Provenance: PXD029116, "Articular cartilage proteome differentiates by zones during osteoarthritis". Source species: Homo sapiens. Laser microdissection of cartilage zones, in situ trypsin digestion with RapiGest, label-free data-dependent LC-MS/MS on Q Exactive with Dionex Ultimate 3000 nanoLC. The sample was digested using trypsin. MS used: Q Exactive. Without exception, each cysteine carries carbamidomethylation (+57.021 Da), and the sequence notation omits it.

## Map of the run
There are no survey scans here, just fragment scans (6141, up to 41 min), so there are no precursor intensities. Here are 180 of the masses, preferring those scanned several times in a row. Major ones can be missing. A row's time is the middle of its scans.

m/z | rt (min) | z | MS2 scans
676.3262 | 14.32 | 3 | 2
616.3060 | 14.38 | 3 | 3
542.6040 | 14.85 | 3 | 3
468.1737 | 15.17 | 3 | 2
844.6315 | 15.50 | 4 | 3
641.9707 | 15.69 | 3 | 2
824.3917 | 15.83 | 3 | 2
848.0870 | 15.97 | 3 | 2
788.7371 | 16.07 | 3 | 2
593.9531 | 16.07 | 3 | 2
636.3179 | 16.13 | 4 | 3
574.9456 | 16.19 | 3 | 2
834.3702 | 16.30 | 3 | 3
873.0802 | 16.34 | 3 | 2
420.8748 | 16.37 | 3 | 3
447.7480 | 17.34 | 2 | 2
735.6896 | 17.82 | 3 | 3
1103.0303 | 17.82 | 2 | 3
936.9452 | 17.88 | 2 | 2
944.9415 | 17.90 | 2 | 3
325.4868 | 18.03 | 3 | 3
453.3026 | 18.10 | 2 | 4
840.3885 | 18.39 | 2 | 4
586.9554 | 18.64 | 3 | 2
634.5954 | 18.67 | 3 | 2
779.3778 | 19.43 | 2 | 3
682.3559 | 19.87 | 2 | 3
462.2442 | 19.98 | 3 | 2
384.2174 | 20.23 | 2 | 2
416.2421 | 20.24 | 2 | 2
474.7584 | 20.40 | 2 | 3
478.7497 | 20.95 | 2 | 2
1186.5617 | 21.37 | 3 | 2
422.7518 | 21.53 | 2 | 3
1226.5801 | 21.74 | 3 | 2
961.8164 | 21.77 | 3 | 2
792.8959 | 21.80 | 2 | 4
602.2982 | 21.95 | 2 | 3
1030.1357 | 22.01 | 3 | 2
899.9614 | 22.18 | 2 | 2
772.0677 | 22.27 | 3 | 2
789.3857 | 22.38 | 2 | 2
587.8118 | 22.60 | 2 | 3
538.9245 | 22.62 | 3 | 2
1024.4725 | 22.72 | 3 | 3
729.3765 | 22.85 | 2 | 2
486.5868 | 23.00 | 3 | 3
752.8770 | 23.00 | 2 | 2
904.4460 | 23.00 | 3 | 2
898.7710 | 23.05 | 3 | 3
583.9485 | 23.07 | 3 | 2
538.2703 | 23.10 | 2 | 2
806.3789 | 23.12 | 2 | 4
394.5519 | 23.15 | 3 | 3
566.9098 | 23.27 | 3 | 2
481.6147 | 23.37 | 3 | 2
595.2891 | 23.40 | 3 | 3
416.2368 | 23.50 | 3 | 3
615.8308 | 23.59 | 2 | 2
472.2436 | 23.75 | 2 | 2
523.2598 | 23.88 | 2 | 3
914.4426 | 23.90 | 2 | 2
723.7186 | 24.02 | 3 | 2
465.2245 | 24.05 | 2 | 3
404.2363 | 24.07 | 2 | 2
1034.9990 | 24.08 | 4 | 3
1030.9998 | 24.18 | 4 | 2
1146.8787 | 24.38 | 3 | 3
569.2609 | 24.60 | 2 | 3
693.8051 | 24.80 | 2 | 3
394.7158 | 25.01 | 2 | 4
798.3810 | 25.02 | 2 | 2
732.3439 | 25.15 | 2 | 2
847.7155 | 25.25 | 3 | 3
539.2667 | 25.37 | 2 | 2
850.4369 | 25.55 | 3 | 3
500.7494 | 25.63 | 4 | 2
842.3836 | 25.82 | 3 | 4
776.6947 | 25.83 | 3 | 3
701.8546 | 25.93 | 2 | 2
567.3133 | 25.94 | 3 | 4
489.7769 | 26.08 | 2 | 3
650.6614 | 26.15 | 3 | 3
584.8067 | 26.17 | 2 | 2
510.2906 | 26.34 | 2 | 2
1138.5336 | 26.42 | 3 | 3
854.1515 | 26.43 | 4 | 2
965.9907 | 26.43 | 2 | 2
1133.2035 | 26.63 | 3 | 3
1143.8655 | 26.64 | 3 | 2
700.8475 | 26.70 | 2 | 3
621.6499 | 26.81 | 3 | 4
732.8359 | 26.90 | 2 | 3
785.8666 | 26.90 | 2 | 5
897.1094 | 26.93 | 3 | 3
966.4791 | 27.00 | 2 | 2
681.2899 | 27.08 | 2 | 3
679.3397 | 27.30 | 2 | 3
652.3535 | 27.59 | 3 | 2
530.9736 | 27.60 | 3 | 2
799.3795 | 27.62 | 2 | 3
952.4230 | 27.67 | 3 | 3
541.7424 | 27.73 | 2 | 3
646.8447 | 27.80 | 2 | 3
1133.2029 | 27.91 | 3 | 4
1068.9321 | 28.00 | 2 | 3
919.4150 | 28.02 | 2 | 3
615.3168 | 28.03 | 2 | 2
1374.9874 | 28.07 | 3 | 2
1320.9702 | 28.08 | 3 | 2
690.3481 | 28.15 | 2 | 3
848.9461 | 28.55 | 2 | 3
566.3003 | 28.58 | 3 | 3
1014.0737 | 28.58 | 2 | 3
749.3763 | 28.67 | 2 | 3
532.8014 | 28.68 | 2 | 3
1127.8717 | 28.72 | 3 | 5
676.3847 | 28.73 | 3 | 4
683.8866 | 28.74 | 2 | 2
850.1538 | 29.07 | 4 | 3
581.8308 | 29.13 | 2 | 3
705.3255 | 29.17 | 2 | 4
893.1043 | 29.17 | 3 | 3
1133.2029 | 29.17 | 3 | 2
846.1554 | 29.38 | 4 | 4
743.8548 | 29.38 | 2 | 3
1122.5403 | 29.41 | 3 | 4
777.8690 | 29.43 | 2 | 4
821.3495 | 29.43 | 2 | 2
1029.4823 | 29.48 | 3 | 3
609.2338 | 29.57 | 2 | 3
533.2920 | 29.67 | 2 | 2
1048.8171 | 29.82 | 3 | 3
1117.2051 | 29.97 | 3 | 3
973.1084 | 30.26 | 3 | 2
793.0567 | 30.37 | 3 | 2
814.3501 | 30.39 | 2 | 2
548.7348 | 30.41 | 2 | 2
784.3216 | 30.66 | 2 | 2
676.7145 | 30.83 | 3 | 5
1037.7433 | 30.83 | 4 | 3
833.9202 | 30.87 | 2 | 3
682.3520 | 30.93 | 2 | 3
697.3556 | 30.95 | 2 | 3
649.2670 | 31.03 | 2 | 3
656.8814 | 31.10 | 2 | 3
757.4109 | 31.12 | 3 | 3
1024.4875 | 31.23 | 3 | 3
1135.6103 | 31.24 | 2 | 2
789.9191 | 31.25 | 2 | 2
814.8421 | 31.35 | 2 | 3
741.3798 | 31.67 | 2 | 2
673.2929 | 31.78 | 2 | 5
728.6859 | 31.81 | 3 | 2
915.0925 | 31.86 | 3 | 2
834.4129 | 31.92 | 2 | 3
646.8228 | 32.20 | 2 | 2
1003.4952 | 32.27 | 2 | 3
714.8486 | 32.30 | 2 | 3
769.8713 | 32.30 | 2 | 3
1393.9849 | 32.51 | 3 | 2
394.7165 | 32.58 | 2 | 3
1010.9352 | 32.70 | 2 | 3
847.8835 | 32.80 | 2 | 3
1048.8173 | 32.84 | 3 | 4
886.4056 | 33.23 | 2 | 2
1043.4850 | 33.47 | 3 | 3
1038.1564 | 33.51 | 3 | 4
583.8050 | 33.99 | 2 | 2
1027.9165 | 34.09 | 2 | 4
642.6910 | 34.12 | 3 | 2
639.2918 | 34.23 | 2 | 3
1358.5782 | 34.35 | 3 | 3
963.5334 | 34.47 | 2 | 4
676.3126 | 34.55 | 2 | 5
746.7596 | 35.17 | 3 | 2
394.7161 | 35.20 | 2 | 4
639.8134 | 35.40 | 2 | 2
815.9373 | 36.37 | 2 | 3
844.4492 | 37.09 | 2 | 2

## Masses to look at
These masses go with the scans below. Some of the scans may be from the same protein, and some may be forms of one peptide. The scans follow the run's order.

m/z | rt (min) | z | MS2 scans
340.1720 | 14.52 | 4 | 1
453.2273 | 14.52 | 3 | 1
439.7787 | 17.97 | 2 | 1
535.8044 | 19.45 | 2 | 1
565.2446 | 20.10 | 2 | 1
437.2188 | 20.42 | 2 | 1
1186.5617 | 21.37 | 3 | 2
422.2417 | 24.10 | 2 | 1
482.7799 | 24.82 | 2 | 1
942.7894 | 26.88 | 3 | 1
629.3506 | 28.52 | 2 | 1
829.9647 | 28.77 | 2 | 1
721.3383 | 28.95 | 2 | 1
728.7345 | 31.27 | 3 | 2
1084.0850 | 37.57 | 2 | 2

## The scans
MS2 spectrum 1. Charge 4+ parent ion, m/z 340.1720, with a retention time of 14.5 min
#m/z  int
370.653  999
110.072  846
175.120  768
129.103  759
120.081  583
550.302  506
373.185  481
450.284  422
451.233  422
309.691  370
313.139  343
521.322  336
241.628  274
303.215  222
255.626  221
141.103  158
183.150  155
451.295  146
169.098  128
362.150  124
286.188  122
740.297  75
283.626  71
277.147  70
Putative IDs:
  RTDHDDPAFKR, 99%
Source protein: Cartilage intermediate layer protein 2 (CILP2, Q8IUL8)
Marked peaks: 110.072 [imm. H], 120.081 [imm. F], 141.103 [int(PA-CO)], 169.098 [int(PA)], 175.120 [y(1)], 255.626 [b(4)++], 286.188 [y(2)-NH3], 303.215 [y(2)], 309.691 [y(5)++], 313.139 [b(5)++], 370.653 [b(6)++], 373.185 [b(3)], 450.284 [y(3)], 521.322 [y(4)], 740.297 [b(6)]

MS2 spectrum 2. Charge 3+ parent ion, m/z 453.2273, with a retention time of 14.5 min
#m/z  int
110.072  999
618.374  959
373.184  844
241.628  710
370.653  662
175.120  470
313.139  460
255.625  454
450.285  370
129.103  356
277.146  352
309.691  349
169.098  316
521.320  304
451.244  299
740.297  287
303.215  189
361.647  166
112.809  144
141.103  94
Same neutral mass as scan 1, at another charge and at about the same time. Recurring here: scan 1's b(5)++, b(6), b(6)++, y(1), y(2), y(3), y(4) and y(5)++.
Putative IDs:
  RTDHDDPAFKR, 99%
Source protein: Cartilage intermediate layer protein 2 (CILP2, Q8IUL8)
Marked peaks: 110.072 [imm. H], 141.103 [int(PA-CO)], 169.098 [int(PA)], 175.120 [y(1)], 255.625 [b(4)++], 303.215 [y(2)], 309.691 [y(5)++], 313.139 [b(5)++], 361.647 [b(6)-H2O++], 370.653 [b(6)++], 373.184 [b(3)], 450.285 [y(3)], 521.320 [y(4)], 618.374 [y(5)], 740.297 [b(6)]

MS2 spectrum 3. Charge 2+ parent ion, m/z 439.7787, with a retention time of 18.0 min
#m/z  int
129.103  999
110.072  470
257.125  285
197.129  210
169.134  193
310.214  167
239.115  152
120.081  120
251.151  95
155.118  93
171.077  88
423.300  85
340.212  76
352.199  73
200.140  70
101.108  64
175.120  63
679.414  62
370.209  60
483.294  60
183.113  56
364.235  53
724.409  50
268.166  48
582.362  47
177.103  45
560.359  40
Putative IDs:
  KAPVILHT, 99%
Source protein: Cartilage intermediate layer protein 2 (CILP2, Q8IUL8)
Marked peaks: 101.108 [a(1)], 110.072 [imm. H], 183.113 [b(2)-NH3], 200.140 [b(2)], 239.115 [y(2)-H2O], 257.125 [y(2)], 268.166 [int(APV)], 310.214 [int(PVI)], 340.212 [y(6)++], 352.199 [y(3)-H2O], 364.235 [int(ILH)], 370.209 [y(3)], 423.300 [int(PVIL)], 483.294 [y(4)], 560.359 [int(PVILH)], 582.362 [y(5)], 679.414 [y(6)]

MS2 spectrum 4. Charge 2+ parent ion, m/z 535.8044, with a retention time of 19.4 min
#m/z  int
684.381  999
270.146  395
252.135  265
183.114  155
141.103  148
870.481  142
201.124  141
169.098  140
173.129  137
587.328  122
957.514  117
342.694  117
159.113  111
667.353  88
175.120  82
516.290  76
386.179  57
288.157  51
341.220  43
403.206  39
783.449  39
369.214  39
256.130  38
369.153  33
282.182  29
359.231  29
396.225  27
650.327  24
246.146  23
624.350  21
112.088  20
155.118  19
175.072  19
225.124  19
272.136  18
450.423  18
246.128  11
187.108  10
Putative IDs:
  ISSVPAINNR, 99%
Source protein: Prolargin (PRELP, P51888)
Marked peaks: 112.088 [imm. R-NH3], 141.103 [int(PA-CO)], 159.113 [int(SV-CO)], 169.098 [int(PA)], 173.129 [a(2)], 175.072 [int(SS)], 175.120 [y(1)], 183.114 [b(2)-H2O], 187.108 [int(SV)], 201.124 [b(2)], 270.146 [b(3)-H2O], 272.136 [y(2)-NH3], 282.182 [int(PAI)], 288.157 [b(3)], 342.694 [y(6)++], 369.214 [b(4)-H2O], 386.179 [y(3)-NH3], 396.225 [int(PAIN)], 403.206 [y(3)], 516.290 [y(4)], 587.328 [y(5)], 667.353 [y(6)-NH3], 684.381 [y(6)], 783.449 [y(7)], 870.481 [y(8)], 957.514 [y(9)]

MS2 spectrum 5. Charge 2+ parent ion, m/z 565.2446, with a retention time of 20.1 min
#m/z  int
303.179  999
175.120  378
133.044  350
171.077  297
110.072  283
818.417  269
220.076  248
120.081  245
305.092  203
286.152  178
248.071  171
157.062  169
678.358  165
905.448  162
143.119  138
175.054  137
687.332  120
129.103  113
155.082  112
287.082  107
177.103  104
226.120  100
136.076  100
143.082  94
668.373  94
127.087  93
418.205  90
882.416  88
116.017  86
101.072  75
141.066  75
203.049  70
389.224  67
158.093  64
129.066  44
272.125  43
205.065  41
Putative IDs:
  CSGM[Oxidation]LFDQR, 99%
Source protein: Cartilage intermediate layer protein 2 (CILP2, Q8IUL8)
Marked peaks: 101.072 [imm. Q], 120.081 [imm. F], 133.044 [a(1)], 158.093 [y(1)-NH3], 175.120 [y(1)], 205.065 [int(GM[Oxidation])], 220.076 [a(2)], 248.071 [b(2)], 286.152 [y(2)-NH3], 287.082 [b(3)-H2O], 303.179 [y(2)], 305.092 [b(3)], 418.205 [y(3)], 678.358 [y(5)], 818.417 [y(7)-CH4SO], 882.416 [y(7)], 905.448 [y(8)-CH4SO]

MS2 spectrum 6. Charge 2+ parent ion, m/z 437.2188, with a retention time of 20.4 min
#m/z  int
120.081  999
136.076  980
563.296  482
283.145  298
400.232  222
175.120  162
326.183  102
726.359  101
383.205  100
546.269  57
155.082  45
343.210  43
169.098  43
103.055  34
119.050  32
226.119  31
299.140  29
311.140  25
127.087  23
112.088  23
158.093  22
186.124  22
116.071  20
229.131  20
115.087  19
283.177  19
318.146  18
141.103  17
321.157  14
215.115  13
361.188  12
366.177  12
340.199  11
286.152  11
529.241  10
Putative IDs:
  FYYGPAR, 99%
Source protein: Cartilage intermediate layer protein 2 (CILP2, Q8IUL8)
Marked peaks: 112.088 [imm. R-NH3], 120.081 [imm. F], 127.087 [int(GP-CO)], 136.076 [imm. Y], 141.103 [int(PA-CO)], 155.082 [int(GP)], 158.093 [y(1)-NH3], 169.098 [int(PA)], 175.120 [y(1)], 226.119 [int(GPA)], 229.131 [y(2)-NH3], 283.145 [a(2)], 311.140 [b(2)], 318.146 [int(YGP)], 326.183 [y(3)-NH3], 343.210 [y(3)], 383.205 [y(4)-NH3], 400.232 [y(4)], 546.269 [y(5)-NH3], 563.296 [y(5)], 726.359 [y(6)]

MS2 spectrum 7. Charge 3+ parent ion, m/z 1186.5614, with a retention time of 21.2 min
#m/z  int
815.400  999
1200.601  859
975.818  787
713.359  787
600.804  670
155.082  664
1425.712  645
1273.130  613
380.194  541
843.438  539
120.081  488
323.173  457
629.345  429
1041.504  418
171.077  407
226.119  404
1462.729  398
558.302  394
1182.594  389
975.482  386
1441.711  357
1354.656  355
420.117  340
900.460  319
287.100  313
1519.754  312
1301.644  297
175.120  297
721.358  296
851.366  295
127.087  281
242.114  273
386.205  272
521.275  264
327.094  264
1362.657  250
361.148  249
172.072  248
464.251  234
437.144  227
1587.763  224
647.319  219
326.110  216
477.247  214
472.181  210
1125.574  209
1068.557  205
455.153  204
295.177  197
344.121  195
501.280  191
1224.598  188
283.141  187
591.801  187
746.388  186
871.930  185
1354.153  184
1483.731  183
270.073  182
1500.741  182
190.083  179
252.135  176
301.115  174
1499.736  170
Putative IDs:
  GPPGAVGSPGVN[Deamidated]GAPGEAGRDGNPGNDGPPGRDGQPGHK, 30%
  GPPGAVGSPGVNGAPGEAGRDGNPGN[Deamidated]DGPPGRDGQPGHK, 5%
  other, 65%
Source protein: Collagen alpha-2(I) chain (COL1A2, P08123), if the peptide is right
Marked peaks for the first candidate: 127.087 [a(2)], 155.082 [b(2)], 252.135 [b(3)], 380.194 [b(5)]

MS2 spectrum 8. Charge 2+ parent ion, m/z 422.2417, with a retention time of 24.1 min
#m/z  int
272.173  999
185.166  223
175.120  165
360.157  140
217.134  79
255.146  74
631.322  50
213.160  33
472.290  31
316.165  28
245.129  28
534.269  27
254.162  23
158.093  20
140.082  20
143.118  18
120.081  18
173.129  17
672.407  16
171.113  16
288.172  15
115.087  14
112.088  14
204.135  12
Putative IDs:
  VLPFDPR, 95%
Source protein: Cartilage intermediate layer protein 2 (CILP2, Q8IUL8)
Marked peaks: 112.088 [imm. R-NH3], 120.081 [imm. F], 158.093 [y(1)-NH3], 175.120 [y(1)], 185.166 [a(2)], 213.160 [b(2)], 217.134 [int(PF-CO)], 245.129 [int(PF)], 254.162 [y(2)-H2O], 255.146 [y(2)-NH3], 272.173 [y(2)], 316.165 [y(5)++], 360.157 [int(PFD)], 534.269 [y(4)], 631.322 [y(5)]

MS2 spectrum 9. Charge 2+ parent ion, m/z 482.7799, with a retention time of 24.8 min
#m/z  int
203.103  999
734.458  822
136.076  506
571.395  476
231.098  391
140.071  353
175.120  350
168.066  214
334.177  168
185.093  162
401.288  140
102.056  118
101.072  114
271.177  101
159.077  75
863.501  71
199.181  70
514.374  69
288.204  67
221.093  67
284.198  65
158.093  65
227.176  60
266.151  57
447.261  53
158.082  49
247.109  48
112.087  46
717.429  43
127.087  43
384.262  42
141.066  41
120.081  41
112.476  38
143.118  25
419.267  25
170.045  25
Putative IDs:
  TEYGLLIR, 99%
Source protein: Semaphorin-3D (SEMA3D, O95025)
Marked peaks: 102.056 [imm. E], 112.087 [imm. R-NH3], 136.076 [imm. Y], 158.093 [y(1)-NH3], 175.120 [y(1)], 199.181 [int(LL-CO)], 203.103 [a(2)], 221.093 [int(YG)], 227.176 [int(LL)], 231.098 [b(2)], 271.177 [y(2)-NH3], 284.198 [int(GLL)], 288.204 [y(2)], 334.177 [int(YGL)], 384.262 [y(3)-NH3], 401.288 [y(3)], 447.261 [int(YGLL)], 514.374 [y(4)], 571.395 [y(5)], 717.429 [y(6)-NH3], 734.458 [y(6)], 863.501 [y(7)]

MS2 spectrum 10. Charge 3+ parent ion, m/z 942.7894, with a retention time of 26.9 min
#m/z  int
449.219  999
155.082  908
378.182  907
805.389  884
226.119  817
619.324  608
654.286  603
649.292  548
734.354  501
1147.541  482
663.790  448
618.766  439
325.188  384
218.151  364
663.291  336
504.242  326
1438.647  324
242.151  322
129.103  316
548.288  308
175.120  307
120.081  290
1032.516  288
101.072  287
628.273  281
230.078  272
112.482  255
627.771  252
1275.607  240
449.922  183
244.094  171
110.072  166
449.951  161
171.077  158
Putative IDs:
  PGAVNACHLSCSALLQDNIADAVACAK, 99%
Source protein: Lysozyme C (LYZ, P61626)
Marked peaks: 101.072 [imm. Q], 110.072 [imm. H], 129.103 [y(1)-H2O], 155.082 [b(2)], 218.151 [y(2)], 226.119 [b(3)], 230.078 [int(DN)], 242.151 [int(LQ)], 244.094 [int(QD)], 325.188 [b(4)], 378.182 [y(3)], 449.219 [y(4)], 504.242 [b(10)++], 548.288 [y(5)], 618.766 [b(12)-H2O++], 619.324 [y(6)], 627.771 [b(12)++], 628.273 [b(12)++ 13C], 654.286 [b(13)-H2O++], 663.291 [b(13)++], 663.790 [b(13)++ 13C], 734.354 [y(7)], 805.389 [y(8)], 1032.516 [y(10)], 1147.541 [y(11)], 1275.607 [y(12)]

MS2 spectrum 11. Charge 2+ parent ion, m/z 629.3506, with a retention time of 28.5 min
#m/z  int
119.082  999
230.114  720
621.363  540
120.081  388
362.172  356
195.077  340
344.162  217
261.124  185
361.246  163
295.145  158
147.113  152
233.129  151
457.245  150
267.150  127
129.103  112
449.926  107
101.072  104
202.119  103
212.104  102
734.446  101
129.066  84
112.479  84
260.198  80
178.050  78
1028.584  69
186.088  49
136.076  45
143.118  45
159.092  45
Putative IDs:
  TQFFIPYTIK, 99%
Source protein: Collagen alpha-1(X) chain (COL10A1, Q03692)
Marked peaks: 101.072 [imm. Q], 120.081 [imm. F], 129.103 [y(1)-H2O], 136.076 [imm. Y], 147.113 [y(1)], 202.119 [a(2)], 212.104 [b(2)-H2O], 230.114 [b(2)], 233.129 [int(PY-CO)], 260.198 [y(2)], 261.124 [int(PY)], 267.150 [int(FF-CO)], 295.145 [int(FF)], 344.162 [int(PYT-H2O)], 361.246 [y(3)], 362.172 [int(PYT)], 621.363 [y(5)], 734.446 [y(6)], 1028.584 [y(8)]

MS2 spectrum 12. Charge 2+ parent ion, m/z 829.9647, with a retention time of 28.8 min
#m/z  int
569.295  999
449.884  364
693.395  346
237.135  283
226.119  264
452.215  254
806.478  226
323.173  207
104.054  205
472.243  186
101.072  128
Putative IDs:
  HVTIIELVGQPPQEV, 90%
Source protein: Sushi repeat-containing protein SRPX2 (SRPX2, O60687)
Marked peaks: 101.072 [imm. Q], 226.119 [int(QP)], 237.135 [b(2)], 323.173 [int(QPP)], 452.215 [int(PPQE)], 472.243 [y(4)], 569.295 [y(5)], 693.395 [b(6)], 806.478 [b(7)]

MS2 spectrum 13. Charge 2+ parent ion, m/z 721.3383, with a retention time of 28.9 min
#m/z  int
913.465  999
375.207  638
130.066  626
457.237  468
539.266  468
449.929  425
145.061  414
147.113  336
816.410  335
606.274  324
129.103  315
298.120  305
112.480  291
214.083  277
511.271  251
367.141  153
Putative IDs:
  [Gln->pyro-Glu]-QWSGSPPICAPMK, 99%
Source protein: Sushi repeat-containing protein SRPX2 (SRPX2, O60687)
Marked peaks: 129.103 [y(1)-H2O], 145.061 [int(SG)], 147.113 [y(1)], 298.120 [b(2)], 367.141 [b(3)-H2O], 375.207 [y(3)], 457.237 [y(8)++], 539.266 [int(PPICA)], 606.274 [y(5)], 816.410 [y(7)], 913.465 [y(8)]

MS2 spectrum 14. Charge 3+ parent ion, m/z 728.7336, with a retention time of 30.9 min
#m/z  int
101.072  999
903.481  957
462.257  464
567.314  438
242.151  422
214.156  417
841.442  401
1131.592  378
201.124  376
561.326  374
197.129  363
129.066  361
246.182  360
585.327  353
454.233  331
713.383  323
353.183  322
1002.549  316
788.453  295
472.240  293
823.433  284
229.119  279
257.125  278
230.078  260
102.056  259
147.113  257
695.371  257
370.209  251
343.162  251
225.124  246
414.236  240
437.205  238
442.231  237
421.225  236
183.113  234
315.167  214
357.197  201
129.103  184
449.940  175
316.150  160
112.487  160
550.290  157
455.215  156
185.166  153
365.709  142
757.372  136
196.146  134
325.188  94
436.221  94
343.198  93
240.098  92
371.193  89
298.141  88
Putative IDs:
  QIETLQQLVEVDGGIVSEVK, 99%
Source protein: Angiopoietin-related protein 2 (ANGPTL2, Q9UKU9)
Marked peaks: 101.072 [a(1)], 102.056 [imm. E], 129.103 [y(1)-H2O], 147.113 [y(1)], 201.124 [int(VE-CO)], 214.156 [a(2)], 225.124 [b(2)-NH3], 229.119 [int(VE)], 230.078 [int(DGG)], 242.151 [b(2)], 246.182 [y(2)], 257.125 [int(QQ)], 298.141 [int(VSE-H2O)], 316.150 [int(VSE)], 343.162 [int(DGGI)], 343.198 [a(3)], 353.183 [b(3)-H2O], 370.209 [int(LQQ)], 371.193 [b(3)], 454.233 [b(4)-H2O], 455.215 [b(4)-NH3], 462.257 [y(4)], 472.240 [b(4)], 561.326 [y(5)], 567.314 [b(5)-H2O], 585.327 [b(5)], 695.371 [b(6)-H2O], 713.383 [b(6)], 788.453 [y(8)], 823.433 [b(7)-H2O], 841.442 [b(7)], 903.481 [y(9)], 1002.549 [y(10)], 1131.592 [y(11)]

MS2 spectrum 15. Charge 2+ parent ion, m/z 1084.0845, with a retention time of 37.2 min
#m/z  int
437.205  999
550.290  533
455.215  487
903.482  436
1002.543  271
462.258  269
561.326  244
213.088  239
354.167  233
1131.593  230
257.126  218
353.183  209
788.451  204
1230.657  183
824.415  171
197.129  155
Relative to scan 14, the neutral mass is about 17.02 Da lighter. Recurring here: scan 14's y(4), y(5), y(8), y(9), y(10) and y(11). Moved by the same mass: that scan's b(3) to 354.167, b(4) to 455.215, b(7) to 824.415.
Putative IDs:
  [Gln->pyro-Glu]-QIETLQQLVEVDGGIVSEVK, 99%
Source protein: Angiopoietin-related protein 2 (ANGPTL2, Q9UKU9)
Marked peaks: 197.129 [a(2)], 257.126 [int(QQ)], 354.167 [b(3)], 437.205 [b(4)-H2O], 455.215 [b(4)], 462.258 [y(4)], 550.290 [b(5)-H2O], 561.326 [y(5)], 788.451 [y(8)], 824.415 [b(7)], 903.482 [y(9)], 1002.543 [y(10)], 1131.593 [y(11)], 1230.657 [y(12)]

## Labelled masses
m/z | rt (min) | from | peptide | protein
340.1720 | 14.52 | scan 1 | RTDHDDPAFKR | CILP2
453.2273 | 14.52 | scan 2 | RTDHDDPAFKR | CILP2
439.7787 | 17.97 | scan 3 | KAPVILHT | CILP2
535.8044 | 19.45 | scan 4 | ISSVPAINNR | PRELP
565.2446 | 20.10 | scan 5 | CSGM[Oxidation]LFDQR | CILP2
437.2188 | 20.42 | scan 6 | FYYGPAR | CILP2
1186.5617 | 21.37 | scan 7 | GPPGAVGSPGVN[Deamidated]GAPGEAGRDGNPGNDGPPGRDGQPGHK (only a guess) | COL1A2, if the peptide is right
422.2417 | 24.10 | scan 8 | VLPFDPR | CILP2
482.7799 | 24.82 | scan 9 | TEYGLLIR | SEMA3D
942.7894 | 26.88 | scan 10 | PGAVNACHLSCSALLQDNIADAVACAK | LYZ
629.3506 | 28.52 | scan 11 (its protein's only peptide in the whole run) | TQFFIPYTIK | COL10A1 (rests on one peptide)
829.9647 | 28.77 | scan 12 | HVTIIELVGQPPQEV | SRPX2
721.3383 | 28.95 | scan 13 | [Gln->pyro-Glu]-QWSGSPPICAPMK | SRPX2
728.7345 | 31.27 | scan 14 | QIETLQQLVEVDGGIVSEVK | ANGPTL2
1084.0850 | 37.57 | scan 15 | [Gln->pyro-Glu]-QIETLQQLVEVDGGIVSEVK | ANGPTL2

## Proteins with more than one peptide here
- Scans 1, 2, 3, 5, 6 and 8: 5 peptides of Cartilage intermediate layer protein 2 (CILP2, Q8IUL8). These scans cover residues 82-88, 537-543, 557-564, 846-856 and 995-1003 of its 1156 residues.
- Scans 12 and 13: 2 peptides of Sushi repeat-containing protein SRPX2 (SRPX2, O60687). These scans cover residues 311-323 and 375-389 of its 465 residues.